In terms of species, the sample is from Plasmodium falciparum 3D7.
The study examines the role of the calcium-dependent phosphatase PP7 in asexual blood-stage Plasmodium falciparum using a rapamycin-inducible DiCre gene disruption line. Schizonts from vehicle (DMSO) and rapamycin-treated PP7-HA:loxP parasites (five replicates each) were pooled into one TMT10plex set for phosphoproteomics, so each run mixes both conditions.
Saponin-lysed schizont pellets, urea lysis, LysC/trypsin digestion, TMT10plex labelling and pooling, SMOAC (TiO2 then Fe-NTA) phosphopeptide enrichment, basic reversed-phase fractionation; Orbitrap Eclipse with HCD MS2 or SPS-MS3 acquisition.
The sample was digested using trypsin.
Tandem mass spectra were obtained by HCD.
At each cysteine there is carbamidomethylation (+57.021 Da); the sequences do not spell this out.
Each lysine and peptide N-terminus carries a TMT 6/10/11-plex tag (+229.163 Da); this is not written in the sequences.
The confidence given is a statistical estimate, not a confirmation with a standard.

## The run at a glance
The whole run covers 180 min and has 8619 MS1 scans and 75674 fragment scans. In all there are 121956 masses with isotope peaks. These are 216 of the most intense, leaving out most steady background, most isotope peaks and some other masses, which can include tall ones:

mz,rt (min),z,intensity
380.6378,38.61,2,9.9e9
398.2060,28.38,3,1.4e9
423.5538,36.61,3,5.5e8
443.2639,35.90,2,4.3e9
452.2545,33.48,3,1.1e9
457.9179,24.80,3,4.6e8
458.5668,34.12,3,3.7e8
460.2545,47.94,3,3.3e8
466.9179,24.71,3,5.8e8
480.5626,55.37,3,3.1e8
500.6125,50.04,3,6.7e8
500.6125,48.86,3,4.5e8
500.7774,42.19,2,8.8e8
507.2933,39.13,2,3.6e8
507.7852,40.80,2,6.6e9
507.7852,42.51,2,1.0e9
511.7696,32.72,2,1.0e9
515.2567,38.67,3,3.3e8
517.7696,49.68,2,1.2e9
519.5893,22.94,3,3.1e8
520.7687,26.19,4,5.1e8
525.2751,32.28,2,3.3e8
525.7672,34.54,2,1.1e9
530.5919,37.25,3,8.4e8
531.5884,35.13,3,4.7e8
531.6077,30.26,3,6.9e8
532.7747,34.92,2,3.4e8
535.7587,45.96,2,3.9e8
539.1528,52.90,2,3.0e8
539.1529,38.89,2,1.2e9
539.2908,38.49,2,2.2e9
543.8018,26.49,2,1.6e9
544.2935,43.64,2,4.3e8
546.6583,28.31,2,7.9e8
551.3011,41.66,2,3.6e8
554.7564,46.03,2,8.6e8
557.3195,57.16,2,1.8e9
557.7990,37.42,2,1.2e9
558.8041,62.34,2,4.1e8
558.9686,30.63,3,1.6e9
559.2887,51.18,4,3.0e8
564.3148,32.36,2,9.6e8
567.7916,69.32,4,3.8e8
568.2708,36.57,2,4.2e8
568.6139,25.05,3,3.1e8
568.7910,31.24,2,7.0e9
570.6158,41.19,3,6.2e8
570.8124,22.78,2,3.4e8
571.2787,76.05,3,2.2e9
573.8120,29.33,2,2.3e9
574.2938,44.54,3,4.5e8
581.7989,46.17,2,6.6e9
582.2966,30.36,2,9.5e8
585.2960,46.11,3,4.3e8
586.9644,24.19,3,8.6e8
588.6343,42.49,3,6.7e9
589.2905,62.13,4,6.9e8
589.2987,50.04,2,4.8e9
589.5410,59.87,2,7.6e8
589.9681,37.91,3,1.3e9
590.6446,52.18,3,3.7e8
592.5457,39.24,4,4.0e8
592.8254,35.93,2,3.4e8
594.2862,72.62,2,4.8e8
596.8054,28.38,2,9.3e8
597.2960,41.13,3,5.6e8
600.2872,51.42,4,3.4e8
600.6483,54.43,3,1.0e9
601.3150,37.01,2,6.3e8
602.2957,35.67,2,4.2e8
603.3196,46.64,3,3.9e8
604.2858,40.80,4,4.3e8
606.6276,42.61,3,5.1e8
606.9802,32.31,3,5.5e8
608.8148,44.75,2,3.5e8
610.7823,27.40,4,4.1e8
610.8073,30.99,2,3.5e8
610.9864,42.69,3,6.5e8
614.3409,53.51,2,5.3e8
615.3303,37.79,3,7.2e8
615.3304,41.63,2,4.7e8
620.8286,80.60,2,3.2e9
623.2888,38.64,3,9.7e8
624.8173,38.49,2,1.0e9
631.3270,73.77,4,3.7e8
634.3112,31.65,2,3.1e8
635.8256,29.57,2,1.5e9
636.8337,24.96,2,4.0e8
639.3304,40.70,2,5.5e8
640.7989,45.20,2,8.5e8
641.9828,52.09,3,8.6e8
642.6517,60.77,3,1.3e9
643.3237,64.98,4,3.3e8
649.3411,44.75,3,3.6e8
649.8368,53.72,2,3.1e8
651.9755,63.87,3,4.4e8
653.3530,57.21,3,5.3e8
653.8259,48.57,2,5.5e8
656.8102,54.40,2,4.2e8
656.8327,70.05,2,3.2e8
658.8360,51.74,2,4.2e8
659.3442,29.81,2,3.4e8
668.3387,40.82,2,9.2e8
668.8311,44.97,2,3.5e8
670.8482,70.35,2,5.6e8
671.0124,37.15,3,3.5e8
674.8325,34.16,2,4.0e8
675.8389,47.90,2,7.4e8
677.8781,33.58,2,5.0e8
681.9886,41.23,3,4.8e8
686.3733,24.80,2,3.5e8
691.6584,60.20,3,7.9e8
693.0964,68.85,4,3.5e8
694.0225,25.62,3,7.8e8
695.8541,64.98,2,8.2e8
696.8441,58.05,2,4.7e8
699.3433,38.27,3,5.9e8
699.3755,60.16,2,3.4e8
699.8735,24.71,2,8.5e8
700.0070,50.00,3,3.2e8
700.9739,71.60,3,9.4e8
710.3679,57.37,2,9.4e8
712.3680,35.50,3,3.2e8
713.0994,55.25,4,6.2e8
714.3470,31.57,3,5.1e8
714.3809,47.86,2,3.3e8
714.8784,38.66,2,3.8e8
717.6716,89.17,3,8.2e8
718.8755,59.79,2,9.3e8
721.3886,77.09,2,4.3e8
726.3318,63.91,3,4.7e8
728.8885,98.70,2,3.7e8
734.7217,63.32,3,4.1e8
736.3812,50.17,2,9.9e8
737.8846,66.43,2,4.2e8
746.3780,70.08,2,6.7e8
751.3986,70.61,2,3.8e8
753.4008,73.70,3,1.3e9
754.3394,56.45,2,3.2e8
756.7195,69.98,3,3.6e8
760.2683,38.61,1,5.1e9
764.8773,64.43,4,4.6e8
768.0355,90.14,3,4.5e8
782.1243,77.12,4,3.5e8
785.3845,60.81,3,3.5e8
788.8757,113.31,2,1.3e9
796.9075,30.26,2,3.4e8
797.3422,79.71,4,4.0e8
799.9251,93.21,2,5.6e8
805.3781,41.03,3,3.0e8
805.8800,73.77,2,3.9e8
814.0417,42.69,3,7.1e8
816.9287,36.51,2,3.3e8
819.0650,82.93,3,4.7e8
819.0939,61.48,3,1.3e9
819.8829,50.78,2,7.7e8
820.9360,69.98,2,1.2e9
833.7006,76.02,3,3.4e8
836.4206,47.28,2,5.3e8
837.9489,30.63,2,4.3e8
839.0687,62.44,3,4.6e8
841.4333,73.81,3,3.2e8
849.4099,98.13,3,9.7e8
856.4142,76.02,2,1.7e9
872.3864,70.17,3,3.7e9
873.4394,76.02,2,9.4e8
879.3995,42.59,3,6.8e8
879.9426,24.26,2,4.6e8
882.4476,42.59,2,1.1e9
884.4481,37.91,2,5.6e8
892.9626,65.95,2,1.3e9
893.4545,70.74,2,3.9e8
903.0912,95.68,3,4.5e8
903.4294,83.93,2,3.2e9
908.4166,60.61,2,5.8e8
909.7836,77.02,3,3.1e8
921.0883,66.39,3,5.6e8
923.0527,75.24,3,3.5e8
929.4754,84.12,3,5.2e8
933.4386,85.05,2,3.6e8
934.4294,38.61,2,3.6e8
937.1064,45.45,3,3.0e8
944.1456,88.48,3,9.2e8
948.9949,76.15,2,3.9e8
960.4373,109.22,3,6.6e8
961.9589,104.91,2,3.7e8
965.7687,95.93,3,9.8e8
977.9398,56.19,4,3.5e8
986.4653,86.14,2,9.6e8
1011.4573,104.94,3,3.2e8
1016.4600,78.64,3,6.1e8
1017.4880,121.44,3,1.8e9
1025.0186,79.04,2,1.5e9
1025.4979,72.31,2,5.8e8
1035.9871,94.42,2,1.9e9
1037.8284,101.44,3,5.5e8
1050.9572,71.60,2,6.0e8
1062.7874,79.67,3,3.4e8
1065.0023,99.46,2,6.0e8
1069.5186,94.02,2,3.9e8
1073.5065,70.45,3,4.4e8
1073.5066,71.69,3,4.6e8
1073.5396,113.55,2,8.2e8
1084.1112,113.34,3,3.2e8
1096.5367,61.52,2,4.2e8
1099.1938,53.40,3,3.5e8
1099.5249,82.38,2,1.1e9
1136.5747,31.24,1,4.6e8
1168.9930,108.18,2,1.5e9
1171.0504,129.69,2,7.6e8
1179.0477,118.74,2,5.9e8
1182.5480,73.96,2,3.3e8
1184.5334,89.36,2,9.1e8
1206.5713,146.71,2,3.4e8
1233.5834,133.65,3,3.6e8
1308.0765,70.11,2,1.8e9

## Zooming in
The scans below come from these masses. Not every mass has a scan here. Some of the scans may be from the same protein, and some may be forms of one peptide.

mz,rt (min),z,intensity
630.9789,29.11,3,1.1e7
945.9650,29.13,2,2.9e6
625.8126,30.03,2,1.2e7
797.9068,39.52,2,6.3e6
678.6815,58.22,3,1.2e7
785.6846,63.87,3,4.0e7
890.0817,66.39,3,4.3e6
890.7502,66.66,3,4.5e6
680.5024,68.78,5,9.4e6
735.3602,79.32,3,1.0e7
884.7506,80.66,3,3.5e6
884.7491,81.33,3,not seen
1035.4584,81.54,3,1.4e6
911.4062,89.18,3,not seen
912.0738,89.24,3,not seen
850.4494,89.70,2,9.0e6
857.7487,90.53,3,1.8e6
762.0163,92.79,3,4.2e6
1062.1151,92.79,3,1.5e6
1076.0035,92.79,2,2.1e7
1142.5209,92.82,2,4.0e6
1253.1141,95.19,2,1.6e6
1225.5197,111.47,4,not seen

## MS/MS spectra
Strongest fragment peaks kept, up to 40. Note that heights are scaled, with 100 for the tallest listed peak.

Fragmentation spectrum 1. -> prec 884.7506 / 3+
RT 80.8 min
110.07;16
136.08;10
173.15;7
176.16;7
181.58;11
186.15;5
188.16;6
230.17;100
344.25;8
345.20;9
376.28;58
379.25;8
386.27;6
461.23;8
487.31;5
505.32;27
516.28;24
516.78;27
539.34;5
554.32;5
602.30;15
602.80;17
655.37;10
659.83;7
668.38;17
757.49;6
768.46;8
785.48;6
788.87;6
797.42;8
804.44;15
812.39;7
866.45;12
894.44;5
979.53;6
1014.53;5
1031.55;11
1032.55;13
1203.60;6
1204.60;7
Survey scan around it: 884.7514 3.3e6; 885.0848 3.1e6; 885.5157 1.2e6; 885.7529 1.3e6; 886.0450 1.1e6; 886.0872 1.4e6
Explained peaks: 376.28 is y1, 505.32 is y2, 668.38 is y3, 797.42 is y4, 386.27 is b1, 785.48 is b5, 1031.55 is b7, 516.28 is b7(2+), 1203.60 is b9, 602.30 is b9(2+), 487.31 is y2-18, 866.45 is y5-98, 979.53 is y6-98, 554.32 is b3-17, 655.37 is b4-17, 768.46 is b5-17, 1014.53 is b7-17, 757.49 is a5, 136.08 is Imm-Y, 230.17 is whole tag, 516.78 is b7(2+) M+1, 602.80 is b9(2+) M+1, 1032.55 is b7 M+1, 1204.60 is b9 M+1
Top candidate: RNATLMDGDNSGNLS[Phospho]EYEK 0.98
From: Uncharacterized protein (PF3D7_0910200, Q8I350)

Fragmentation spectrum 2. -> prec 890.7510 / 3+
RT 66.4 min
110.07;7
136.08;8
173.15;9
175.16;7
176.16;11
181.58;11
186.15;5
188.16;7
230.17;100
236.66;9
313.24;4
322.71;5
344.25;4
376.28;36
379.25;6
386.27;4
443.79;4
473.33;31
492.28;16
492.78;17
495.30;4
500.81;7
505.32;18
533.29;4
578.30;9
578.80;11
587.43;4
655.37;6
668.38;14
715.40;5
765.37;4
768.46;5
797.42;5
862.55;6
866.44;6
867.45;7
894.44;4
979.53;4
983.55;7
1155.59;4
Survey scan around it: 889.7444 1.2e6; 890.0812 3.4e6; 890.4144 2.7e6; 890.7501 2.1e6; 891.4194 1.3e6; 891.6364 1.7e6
Explained peaks: 376.28 is y1, 505.32 is y2, 668.38 is y3, 797.42 is y4, 386.27 is b1, 866.44 is y5-98, 979.53 is y6-98, 655.37 is b4-17, 768.46 is b5-17, 983.55 is b7-64, 1155.59 is b9-64, 136.08 is Imm-Y, 230.17 is whole tag, 867.45 is y5-98 M+1
Top candidate: RNATLM[Oxidation]DGDNSGNLS[Phospho]EYEK picked at isotope +2 0.85
From: Uncharacterized protein (PF3D7_0910200, Q8I350)

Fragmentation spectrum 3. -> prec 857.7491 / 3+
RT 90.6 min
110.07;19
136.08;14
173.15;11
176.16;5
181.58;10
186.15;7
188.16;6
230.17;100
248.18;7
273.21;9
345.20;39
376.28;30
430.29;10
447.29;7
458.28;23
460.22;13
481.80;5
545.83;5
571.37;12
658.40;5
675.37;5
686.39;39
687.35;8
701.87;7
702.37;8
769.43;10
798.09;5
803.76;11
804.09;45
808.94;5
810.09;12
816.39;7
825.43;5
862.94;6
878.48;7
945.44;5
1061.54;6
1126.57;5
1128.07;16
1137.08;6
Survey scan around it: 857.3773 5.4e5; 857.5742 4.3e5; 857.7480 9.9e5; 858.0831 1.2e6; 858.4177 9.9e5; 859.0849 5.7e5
Explained peaks: 376.28 is y1, 447.29 is y3(2+), 345.20 is b1, 458.28 is b2, 571.37 is b3, 686.39 is b4, 481.80 is y4-98(2+), 545.83 is y5-98(2+), 769.43 is b5-64, 1061.54 is b7-64, 430.29 is a2, 658.40 is a4, 136.08 is Imm-Y, 230.17 is whole tag
Top candidate: DLLDM[Oxidation]YEEEQS[Phospho]CKK 0.98
From: Uncharacterized protein (PF3D7_0910200, Q8I350)

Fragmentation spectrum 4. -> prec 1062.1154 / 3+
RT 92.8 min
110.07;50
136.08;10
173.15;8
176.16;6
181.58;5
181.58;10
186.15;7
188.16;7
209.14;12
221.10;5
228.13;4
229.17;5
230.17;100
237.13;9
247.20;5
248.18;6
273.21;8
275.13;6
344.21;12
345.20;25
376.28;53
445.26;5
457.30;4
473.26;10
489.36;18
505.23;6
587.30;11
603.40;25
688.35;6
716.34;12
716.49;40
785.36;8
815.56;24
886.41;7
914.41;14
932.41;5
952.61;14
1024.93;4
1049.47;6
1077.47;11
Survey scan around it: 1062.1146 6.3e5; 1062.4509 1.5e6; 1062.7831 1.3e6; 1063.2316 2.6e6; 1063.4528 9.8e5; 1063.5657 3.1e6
Explained peaks: 376.28 is y1, 489.36 is y2, 603.40 is y3, 716.49 is y4, 815.56 is y5, 952.61 is y6, 345.20 is b1, 473.26 is b2, 587.30 is b3, 716.34 is b4, 785.36 is b5-98, 914.41 is b6-98, 1077.47 is b7-98, 445.26 is a2, 688.35 is a4, 209.14 is internal HV-28, 228.13 is internal LN, 237.13 is internal HV, 275.13 is internal HH, 110.07 is Imm-H, 136.08 is Imm-Y, 230.17 is whole tag
Top candidate: DQNES[Phospho]EYLS[Phospho]DDS[Phospho]DQHHVLNLK 0.75 / DQNESEY[Phospho]LS[Phospho]DDS[Phospho]DQHHVLNLK 0.15
Localization is not certain.
From: Uncharacterized protein (PF3D7_0910200, Q8I350)

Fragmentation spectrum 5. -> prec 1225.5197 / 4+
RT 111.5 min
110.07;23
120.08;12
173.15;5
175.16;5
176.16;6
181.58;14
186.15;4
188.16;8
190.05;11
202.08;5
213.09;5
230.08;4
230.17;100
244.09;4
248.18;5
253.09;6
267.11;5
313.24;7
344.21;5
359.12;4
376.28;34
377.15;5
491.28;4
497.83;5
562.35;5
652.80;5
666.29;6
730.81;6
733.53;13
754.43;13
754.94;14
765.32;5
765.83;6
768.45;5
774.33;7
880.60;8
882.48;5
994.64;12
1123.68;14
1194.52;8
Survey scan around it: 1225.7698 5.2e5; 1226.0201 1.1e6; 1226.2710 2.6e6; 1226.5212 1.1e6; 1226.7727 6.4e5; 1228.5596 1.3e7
Explained peaks: none made
Top candidate: none found

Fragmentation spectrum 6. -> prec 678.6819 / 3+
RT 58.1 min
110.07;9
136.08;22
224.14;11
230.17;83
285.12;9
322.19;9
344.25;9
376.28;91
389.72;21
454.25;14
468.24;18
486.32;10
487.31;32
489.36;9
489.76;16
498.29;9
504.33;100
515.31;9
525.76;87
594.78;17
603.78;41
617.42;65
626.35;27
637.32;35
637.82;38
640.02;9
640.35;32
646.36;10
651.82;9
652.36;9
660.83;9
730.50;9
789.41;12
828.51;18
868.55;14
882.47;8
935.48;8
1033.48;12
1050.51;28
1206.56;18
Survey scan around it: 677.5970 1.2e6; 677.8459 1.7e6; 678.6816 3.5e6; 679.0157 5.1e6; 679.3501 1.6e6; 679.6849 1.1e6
Explained peaks: 376.28 is y1, 504.33 is y2, 617.42 is y3, 730.50 is y4, 515.31 is b2, 322.19 is b3(2+), 935.48 is b5, 468.24 is b5(2+), 1050.51 is b6, 525.76 is b6(2+), 486.32 is y2-18, 487.31 is y2-17, 498.29 is b2-17, 626.35 is b3-17, 789.41 is b4-17, 1033.48 is b6-17, 1206.56 is b8-98, 603.78 is b8-98(2+), 136.08 is Imm-Y, 230.17 is whole tag
Top candidate: REQYEDSS[Phospho]IIQK 0.75 / REQYEDS[Phospho]SIIQK 0.20
Localization is not certain.
From: Uncharacterized protein (PF3D7_0910200, Q8I350)

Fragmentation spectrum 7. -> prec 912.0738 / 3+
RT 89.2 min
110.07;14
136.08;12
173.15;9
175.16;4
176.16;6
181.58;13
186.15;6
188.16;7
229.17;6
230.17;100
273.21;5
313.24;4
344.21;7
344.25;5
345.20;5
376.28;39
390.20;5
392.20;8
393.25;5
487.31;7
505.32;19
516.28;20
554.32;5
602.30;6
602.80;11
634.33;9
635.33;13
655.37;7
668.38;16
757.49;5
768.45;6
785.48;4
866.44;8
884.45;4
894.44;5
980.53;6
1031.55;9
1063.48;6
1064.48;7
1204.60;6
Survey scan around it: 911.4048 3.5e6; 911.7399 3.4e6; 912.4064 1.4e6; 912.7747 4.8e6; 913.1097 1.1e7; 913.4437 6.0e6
Explained peaks: 376.28 is y1, 505.32 is y2, 668.38 is y3, 785.48 is b5, 393.25 is b5(2+), 1031.55 is b7, 516.28 is b7(2+), 602.30 is b9(2+), 487.31 is y2-18, 866.44 is y5-98, 554.32 is b3-17, 655.37 is b4-17, 768.45 is b5-17, 757.49 is a5, 136.08 is Imm-Y, 230.17 is whole tag, 602.80 is b9(2+) M+1
Top candidate: RNATLMDGDNS[Phospho]GNLS[Phospho]EYEK picked at isotope +2 0.85
From: Uncharacterized protein (PF3D7_0910200, Q8I350)

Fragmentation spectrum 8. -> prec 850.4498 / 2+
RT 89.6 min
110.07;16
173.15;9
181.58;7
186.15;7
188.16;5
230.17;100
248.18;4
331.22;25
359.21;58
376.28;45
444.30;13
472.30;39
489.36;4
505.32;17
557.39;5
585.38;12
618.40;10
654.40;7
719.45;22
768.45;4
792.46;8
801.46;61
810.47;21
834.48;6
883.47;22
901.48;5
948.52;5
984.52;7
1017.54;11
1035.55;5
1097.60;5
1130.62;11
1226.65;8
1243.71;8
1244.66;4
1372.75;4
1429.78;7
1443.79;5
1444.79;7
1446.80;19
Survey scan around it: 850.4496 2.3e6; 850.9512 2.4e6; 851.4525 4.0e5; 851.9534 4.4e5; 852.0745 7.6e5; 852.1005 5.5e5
Explained peaks: 376.28 is y1, 505.32 is y2, 618.40 is y3, 719.45 is y4, 834.48 is y5, 948.52 is y6, 359.21 is b1, 472.30 is b2, 585.38 is b3, 1017.54 is y7-98, 1130.62 is y8-98, 1243.71 is y9-98, 654.40 is b4-98, 768.45 is b5-98, 883.47 is b6-98, 984.52 is b7-98, 1097.60 is b8-98, 1226.65 is b9-98, 331.22 is a1, 444.30 is a2, 557.39 is a3, 801.46 is precursor-98(2+), 230.17 is whole tag
Top candidate: ELIS[Phospho]NDTLEK 0.99
From: Uncharacterized protein (PF3D7_0910200, Q8I350)

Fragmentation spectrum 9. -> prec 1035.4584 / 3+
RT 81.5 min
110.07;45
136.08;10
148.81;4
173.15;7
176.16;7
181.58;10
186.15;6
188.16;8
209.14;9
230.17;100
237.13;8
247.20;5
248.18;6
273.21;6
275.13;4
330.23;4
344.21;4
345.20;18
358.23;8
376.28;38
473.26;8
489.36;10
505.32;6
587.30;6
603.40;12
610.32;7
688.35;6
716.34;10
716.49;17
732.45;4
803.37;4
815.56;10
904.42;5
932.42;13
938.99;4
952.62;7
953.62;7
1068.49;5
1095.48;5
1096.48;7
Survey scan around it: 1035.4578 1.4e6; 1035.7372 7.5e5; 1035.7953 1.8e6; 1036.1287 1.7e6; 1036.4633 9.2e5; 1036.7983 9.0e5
Explained peaks: 376.28 is y1, 489.36 is y2, 603.40 is y3, 716.49 is y4, 815.56 is y5, 952.62 is y6, 345.20 is b1, 473.26 is b2, 587.30 is b3, 716.34 is b4, 803.37 is b5, 932.42 is b6, 1095.48 is b7, 688.35 is a4, 904.42 is a6, 209.14 is internal HV-28, 237.13 is internal HV, 275.13 is internal HH, 110.07 is Imm-H, 136.08 is Imm-Y, 230.17 is whole tag, 953.62 is y6 M+1
Top candidate: DQNESEYLS[Phospho]DDS[Phospho]DQHHVLNLK 0.90
From: Uncharacterized protein (PF3D7_0910200, Q8I350)

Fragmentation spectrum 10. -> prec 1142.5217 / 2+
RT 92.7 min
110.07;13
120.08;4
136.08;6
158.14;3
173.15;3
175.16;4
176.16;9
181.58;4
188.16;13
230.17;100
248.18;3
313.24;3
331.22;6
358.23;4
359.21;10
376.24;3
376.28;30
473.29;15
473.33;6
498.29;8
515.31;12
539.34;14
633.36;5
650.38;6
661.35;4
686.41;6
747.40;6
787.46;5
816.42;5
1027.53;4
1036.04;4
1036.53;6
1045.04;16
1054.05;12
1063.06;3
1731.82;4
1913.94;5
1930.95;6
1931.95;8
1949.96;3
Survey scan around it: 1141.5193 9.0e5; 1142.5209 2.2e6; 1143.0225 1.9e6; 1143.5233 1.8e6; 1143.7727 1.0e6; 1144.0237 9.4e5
Explained peaks: 376.28 is y1, 539.34 is y2, 686.41 is y3, 787.46 is y4, 359.21 is b1, 515.31 is b2, 1027.53 is y6-18, 498.29 is b2-17, 661.35 is b3-17, 747.40 is b4-98, 331.22 is a1, 650.38 is a3, 120.08 is Imm-F, 136.08 is Imm-Y, 230.17 is whole tag
Top candidate: ERYS[Phospho]S[Phospho]LNEETFYK 0.90
From: Uncharacterized protein (PF3D7_0526400, Q8I3K1)

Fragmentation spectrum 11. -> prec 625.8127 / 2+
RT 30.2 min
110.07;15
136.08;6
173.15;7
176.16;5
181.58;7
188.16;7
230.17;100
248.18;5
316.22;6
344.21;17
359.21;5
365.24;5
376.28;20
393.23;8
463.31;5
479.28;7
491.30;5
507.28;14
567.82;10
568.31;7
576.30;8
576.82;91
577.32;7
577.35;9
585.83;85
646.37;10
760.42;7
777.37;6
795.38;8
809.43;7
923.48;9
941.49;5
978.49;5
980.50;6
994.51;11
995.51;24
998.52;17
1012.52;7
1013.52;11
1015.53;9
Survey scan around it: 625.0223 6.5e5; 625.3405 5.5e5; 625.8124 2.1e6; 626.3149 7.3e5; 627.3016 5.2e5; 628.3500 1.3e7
Explained peaks: 376.28 is y1, 463.31 is y2, 577.35 is y4, 393.23 is b1, 760.42 is y7-98, 576.30 is b4-98, 777.37 is b7-98, 365.24 is a1, 576.82 is precursor-98(2+), 136.08 is Imm-Y, 230.17 is whole tag
Top candidate: YGS[Phospho]GGGSK 0.50
From: Keratin, type II cytoskeletal 2 epidermal (KRT2, P35908, Homo sapiens) (or a close relative), a common contaminant, if the peptide is right

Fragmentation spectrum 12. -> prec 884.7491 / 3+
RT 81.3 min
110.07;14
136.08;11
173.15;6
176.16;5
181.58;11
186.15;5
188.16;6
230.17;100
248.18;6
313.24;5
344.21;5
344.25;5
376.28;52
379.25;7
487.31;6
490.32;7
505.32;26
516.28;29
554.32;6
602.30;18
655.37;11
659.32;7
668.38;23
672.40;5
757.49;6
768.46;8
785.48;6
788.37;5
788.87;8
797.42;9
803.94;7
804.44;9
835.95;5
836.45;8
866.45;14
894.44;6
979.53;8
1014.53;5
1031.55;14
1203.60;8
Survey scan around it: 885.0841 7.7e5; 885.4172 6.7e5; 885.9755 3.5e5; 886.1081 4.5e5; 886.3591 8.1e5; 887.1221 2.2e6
Same precursor as scan 1. Recurring here: that scan's b7, b7(2+), b9, b9(2+), y1, y2, y3 and y4.
Explained peaks: 376.28 is y1, 505.32 is y2, 668.38 is y3, 797.42 is y4, 672.40 is b4, 785.48 is b5, 1031.55 is b7, 516.28 is b7(2+), 1203.60 is b9, 602.30 is b9(2+), 659.32 is b10(2+), 788.37 is b13(2+), 487.31 is y2-18, 866.45 is y5-98, 979.53 is y6-98, 554.32 is b3-17, 655.37 is b4-17, 768.46 is b5-17, 1014.53 is b7-17, 757.49 is a5, 136.08 is Imm-Y, 230.17 is whole tag, 788.87 is b13(2+) M+1
Top candidate: RNATLMDGDNSGNLS[Phospho]EYEK 0.98
From: Uncharacterized protein (PF3D7_0910200, Q8I350)

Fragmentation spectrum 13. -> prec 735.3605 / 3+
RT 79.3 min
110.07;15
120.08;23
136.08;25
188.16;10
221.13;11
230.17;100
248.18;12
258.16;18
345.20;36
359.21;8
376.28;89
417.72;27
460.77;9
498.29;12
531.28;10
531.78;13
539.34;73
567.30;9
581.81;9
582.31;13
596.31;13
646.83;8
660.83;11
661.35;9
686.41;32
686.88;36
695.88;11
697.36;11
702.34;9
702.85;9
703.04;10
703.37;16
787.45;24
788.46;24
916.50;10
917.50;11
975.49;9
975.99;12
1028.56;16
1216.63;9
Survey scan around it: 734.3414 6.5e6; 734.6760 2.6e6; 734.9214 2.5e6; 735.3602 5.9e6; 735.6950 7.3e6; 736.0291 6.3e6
Relative to scan 10, this peptide measures about 79.97 Da lighter. The peaks in common include scan 10's b1, y1, y2, y3 and y4.
Explained peaks: 376.28 is y1, 539.34 is y2, 686.41 is y3, 787.45 is y4, 916.50 is y5, 359.21 is b1, 258.16 is b2(2+), 498.29 is b2-17, 661.35 is b3-17, 417.72 is b5-98(2+), 531.28 is b7-98(2+), 120.08 is Imm-F, 136.08 is Imm-Y, 230.17 is whole tag, 531.78 is b7-98(2+) M+1, 788.46 is y4 M+1, 917.50 is y5 M+1
Top candidate: ERYSS[Phospho]LNEETFYK 0.60 / ERYS[Phospho]SLNEETFYK 0.40
Localization is not certain.
From: Uncharacterized protein (PF3D7_0526400, Q8I3K1)

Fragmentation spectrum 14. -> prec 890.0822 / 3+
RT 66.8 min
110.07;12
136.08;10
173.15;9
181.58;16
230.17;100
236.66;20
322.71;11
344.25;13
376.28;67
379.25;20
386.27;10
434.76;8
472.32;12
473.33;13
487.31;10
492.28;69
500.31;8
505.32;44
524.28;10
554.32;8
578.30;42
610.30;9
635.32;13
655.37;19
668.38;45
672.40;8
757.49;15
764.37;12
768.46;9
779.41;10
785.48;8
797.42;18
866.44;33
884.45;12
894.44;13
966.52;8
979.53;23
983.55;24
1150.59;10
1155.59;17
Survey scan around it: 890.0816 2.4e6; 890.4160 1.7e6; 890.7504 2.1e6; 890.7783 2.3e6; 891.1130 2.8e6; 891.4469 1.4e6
Compared with scan 1, the neutral mass is about 15.99 Da heavier. Shared peaks include scan 1's b1, b5, y1, y2, y3 and y4. Moved by the same mass, divided by the ion's charge: that scan's b7(2+) to 524.28, b9(2+) to 610.30.
Explained peaks: 376.28 is y1, 505.32 is y2, 668.38 is y3, 797.42 is y4, 386.27 is b1, 500.31 is b2, 672.40 is b4, 785.48 is b5, 524.28 is b7(2+), 610.30 is b9(2+), 487.31 is y2-18, 779.41 is y4-18, 866.44 is y5-98, 979.53 is y6-98, 1150.59 is y8-98, 554.32 is b3-17, 655.37 is b4-17, 768.46 is b5-17, 983.55 is b7-64, 1155.59 is b9-64, 472.32 is a2, 757.49 is a5, 136.08 is Imm-Y, 230.17 is whole tag
Top candidate: RNATLM[Oxidation]DGDNSGNLS[Phospho]EYEK 0.90 / RNATLM[Oxidation]DGDNS[Phospho]GNLSEYEK 0.05
Localization is not certain.
From: Uncharacterized protein (PF3D7_0910200, Q8I350)

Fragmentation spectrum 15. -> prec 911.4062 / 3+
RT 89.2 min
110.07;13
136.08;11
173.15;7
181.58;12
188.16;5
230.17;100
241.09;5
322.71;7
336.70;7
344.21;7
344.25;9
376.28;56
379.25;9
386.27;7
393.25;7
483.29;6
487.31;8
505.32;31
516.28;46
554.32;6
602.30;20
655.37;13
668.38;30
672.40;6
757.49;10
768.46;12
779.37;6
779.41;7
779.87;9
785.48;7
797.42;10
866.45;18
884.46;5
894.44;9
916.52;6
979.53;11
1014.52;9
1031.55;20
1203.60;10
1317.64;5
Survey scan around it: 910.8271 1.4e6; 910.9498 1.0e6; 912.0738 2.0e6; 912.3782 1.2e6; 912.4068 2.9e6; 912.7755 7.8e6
Against scan 1, the neutral mass is about 79.97 Da heavier. Shared peaks include scan 1's b7, b7(2+), b9, b9(2+), y1, y2, y3 and y4.
Explained peaks: 376.28 is y1, 505.32 is y2, 668.38 is y3, 797.42 is y4, 386.27 is b1, 672.40 is b4, 336.70 is b4(2+), 785.48 is b5, 393.25 is b5(2+), 916.52 is b6, 1031.55 is b7, 516.28 is b7(2+), 1203.60 is b9, 602.30 is b9(2+), 1317.64 is b10, 487.31 is y2-18, 779.41 is y4-18, 866.45 is y5-98, 979.53 is y6-98, 483.29 is b2-17, 554.32 is b3-17, 655.37 is b4-17, 768.46 is b5-17, 1014.52 is b7-17, 779.37 is b13-98(2+), 757.49 is a5, 136.08 is Imm-Y, 230.17 is whole tag, 779.87 is b13-98(2+) M+1
Top candidate: RNATLMDGDNS[Phospho]GNLS[Phospho]EYEK 0.99
From: Uncharacterized protein (PF3D7_0910200, Q8I350)

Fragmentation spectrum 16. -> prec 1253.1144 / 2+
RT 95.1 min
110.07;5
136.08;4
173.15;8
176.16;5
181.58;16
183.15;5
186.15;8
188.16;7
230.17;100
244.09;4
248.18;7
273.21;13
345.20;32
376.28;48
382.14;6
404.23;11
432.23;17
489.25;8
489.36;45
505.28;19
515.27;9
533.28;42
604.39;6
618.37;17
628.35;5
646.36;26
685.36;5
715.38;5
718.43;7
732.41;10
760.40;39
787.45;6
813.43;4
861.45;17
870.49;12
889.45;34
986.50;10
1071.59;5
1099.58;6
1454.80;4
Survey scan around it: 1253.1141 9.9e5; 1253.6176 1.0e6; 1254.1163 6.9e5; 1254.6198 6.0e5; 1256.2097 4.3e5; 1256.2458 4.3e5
Explained peaks: 376.28 is y1, 489.36 is y2, 604.39 is y3, 718.43 is y4, 345.20 is b1, 432.23 is b2, 533.28 is b3, 646.36 is b4, 760.40 is b5, 889.45 is b6, 986.50 is b7, 1099.58 is b8, 787.45 is y5-98, 515.27 is b3-18, 628.35 is b4-18, 404.23 is a2, 505.28 is a3, 618.37 is a4, 732.41 is a5, 861.45 is a6, 1071.59 is a8, 244.09 is internal NE, 230.17 is whole tag
Top candidate: DSTLNEPISSSLM[Oxidation]S[Phospho]NDIK 0.75 / DSTLNEPISS[Phospho]SLM[Oxidation]SNDIK 0.10 / DSTLNEPIS[Phospho]SSLM[Oxidation]SNDIK 0.05 / DSTLNEPISSS[Phospho]LM[Oxidation]SNDIK 0.05
Localization is not certain.
From: Uncharacterized protein (PF3D7_0910200, Q8I350)

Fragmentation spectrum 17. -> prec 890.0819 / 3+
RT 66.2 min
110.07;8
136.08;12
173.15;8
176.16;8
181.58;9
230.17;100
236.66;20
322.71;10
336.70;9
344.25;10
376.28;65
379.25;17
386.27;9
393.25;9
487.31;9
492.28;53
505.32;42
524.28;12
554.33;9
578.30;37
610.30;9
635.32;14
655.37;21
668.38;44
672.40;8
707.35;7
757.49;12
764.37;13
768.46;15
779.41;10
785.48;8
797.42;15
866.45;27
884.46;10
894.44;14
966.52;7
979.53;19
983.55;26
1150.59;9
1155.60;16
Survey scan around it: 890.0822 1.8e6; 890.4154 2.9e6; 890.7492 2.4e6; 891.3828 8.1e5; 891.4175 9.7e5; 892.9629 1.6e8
Same precursor as scan 14. The peaks in common include scan 14's b4, b5, b7(2+), b9(2+), y1, y2, y3 and y4.
Explained peaks: 376.28 is y1, 505.32 is y2, 668.38 is y3, 797.42 is y4, 386.27 is b1, 672.40 is b4, 336.70 is b4(2+), 785.48 is b5, 393.25 is b5(2+), 524.28 is b7(2+), 610.30 is b9(2+), 487.31 is y2-18, 779.41 is y4-18, 866.45 is y5-98, 979.53 is y6-98, 1150.59 is y8-98, 554.33 is b3-17, 655.37 is b4-17, 768.46 is b5-17, 983.55 is b7-64, 1155.60 is b9-64, 757.49 is a5, 136.08 is Imm-Y, 230.17 is whole tag
Top candidate: RNATLM[Oxidation]DGDNSGNLS[Phospho]EYEK 0.90 / RNATLM[Oxidation]DGDNS[Phospho]GNLSEYEK 0.05
Localization is not certain.
From: Uncharacterized protein (PF3D7_0910200, Q8I350)

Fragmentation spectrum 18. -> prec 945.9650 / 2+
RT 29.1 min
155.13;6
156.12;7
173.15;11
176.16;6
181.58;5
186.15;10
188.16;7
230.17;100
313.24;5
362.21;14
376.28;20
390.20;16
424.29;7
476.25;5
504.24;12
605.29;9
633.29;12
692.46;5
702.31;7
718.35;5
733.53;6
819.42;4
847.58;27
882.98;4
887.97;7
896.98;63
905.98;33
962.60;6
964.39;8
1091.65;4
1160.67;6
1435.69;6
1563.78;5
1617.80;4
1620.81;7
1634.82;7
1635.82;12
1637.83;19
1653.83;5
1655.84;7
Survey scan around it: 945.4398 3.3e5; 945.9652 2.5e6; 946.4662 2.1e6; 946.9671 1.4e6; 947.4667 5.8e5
Explained peaks: 376.28 is y1, 733.53 is y2, 847.58 is y3, 962.60 is y4, 1091.65 is y5, 390.20 is b1, 504.24 is b2, 633.29 is b3, 1160.67 is y6-98, 702.31 is b4-98, 362.21 is a1, 476.25 is a2, 605.29 is a3, 896.98 is precursor-98(2+), 230.17 is whole tag
Top candidate: CNES[Phospho]EDNKK 0.99
From: Uncharacterized protein (PF3D7_0910200, Q8I350)

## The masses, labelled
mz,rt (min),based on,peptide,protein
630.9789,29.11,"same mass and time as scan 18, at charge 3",CNES[Phospho]EDNKK,Uncharacterized protein (Q8I350)
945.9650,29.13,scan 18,CNES[Phospho]EDNKK,Uncharacterized protein (Q8I350)
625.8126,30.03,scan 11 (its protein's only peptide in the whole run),YGS[Phospho]GGGSK (only a guess),"KRT2 of Homo sapiens (or a close relative), a contaminant, if the peptide is right (rests on one peptide)"
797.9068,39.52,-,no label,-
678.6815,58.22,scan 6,REQYEDSS[Phospho]IIQK (site uncertain),Uncharacterized protein (Q8I350)
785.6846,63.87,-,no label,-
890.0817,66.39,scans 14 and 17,RNATLM[Oxidation]DGDNSGNLS[Phospho]EYEK (site uncertain),Uncharacterized protein (Q8I350)
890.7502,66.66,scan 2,RNATLM[Oxidation]DGDNSGNLS[Phospho]EYEK picked at isotope +2,Uncharacterized protein (Q8I350)
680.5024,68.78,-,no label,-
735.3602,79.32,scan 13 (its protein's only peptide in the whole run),ERYSS[Phospho]LNEETFYK (site uncertain),Uncharacterized protein (Q8I3K1) (rests on one peptide)
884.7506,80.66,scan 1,RNATLMDGDNSGNLS[Phospho]EYEK,Uncharacterized protein (Q8I350)
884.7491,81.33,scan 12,RNATLMDGDNSGNLS[Phospho]EYEK,Uncharacterized protein (Q8I350)
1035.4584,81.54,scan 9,DQNESEYLS[Phospho]DDS[Phospho]DQHHVLNLK,Uncharacterized protein (Q8I350)
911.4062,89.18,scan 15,RNATLMDGDNS[Phospho]GNLS[Phospho]EYEK,Uncharacterized protein (Q8I350)
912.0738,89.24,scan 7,RNATLMDGDNS[Phospho]GNLS[Phospho]EYEK picked at isotope +2,Uncharacterized protein (Q8I350)
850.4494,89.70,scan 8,ELIS[Phospho]NDTLEK,Uncharacterized protein (Q8I350)
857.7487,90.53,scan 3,DLLDM[Oxidation]YEEEQS[Phospho]CKK,Uncharacterized protein (Q8I350)
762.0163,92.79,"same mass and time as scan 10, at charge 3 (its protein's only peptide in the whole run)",ERYS[Phospho]S[Phospho]LNEETFYK,Uncharacterized protein (Q8I3K1) (rests on one peptide)
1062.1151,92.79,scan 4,DQNES[Phospho]EYLS[Phospho]DDS[Phospho]DQHHVLNLK (site uncertain),Uncharacterized protein (Q8I350)
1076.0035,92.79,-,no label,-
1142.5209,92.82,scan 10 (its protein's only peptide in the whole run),ERYS[Phospho]S[Phospho]LNEETFYK,Uncharacterized protein (Q8I3K1) (rests on one peptide)
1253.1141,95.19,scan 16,DSTLNEPISSSLM[Oxidation]S[Phospho]NDIK (site uncertain),Uncharacterized protein (Q8I350)
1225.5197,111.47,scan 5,no label,-

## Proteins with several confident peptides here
- Scans 1, 2, 3, 4, 6, 7, 8, 9, 12, 14, 15, 16, 17 and 18: 7 peptides of Uncharacterized protein (PF3D7_0910200, Q8I350). These scans cover residues 43-60, 394-403, 2060-2080, 2348-2366, 2685-2693, 2750-2763 and 2863-2874 of its 3069 residues.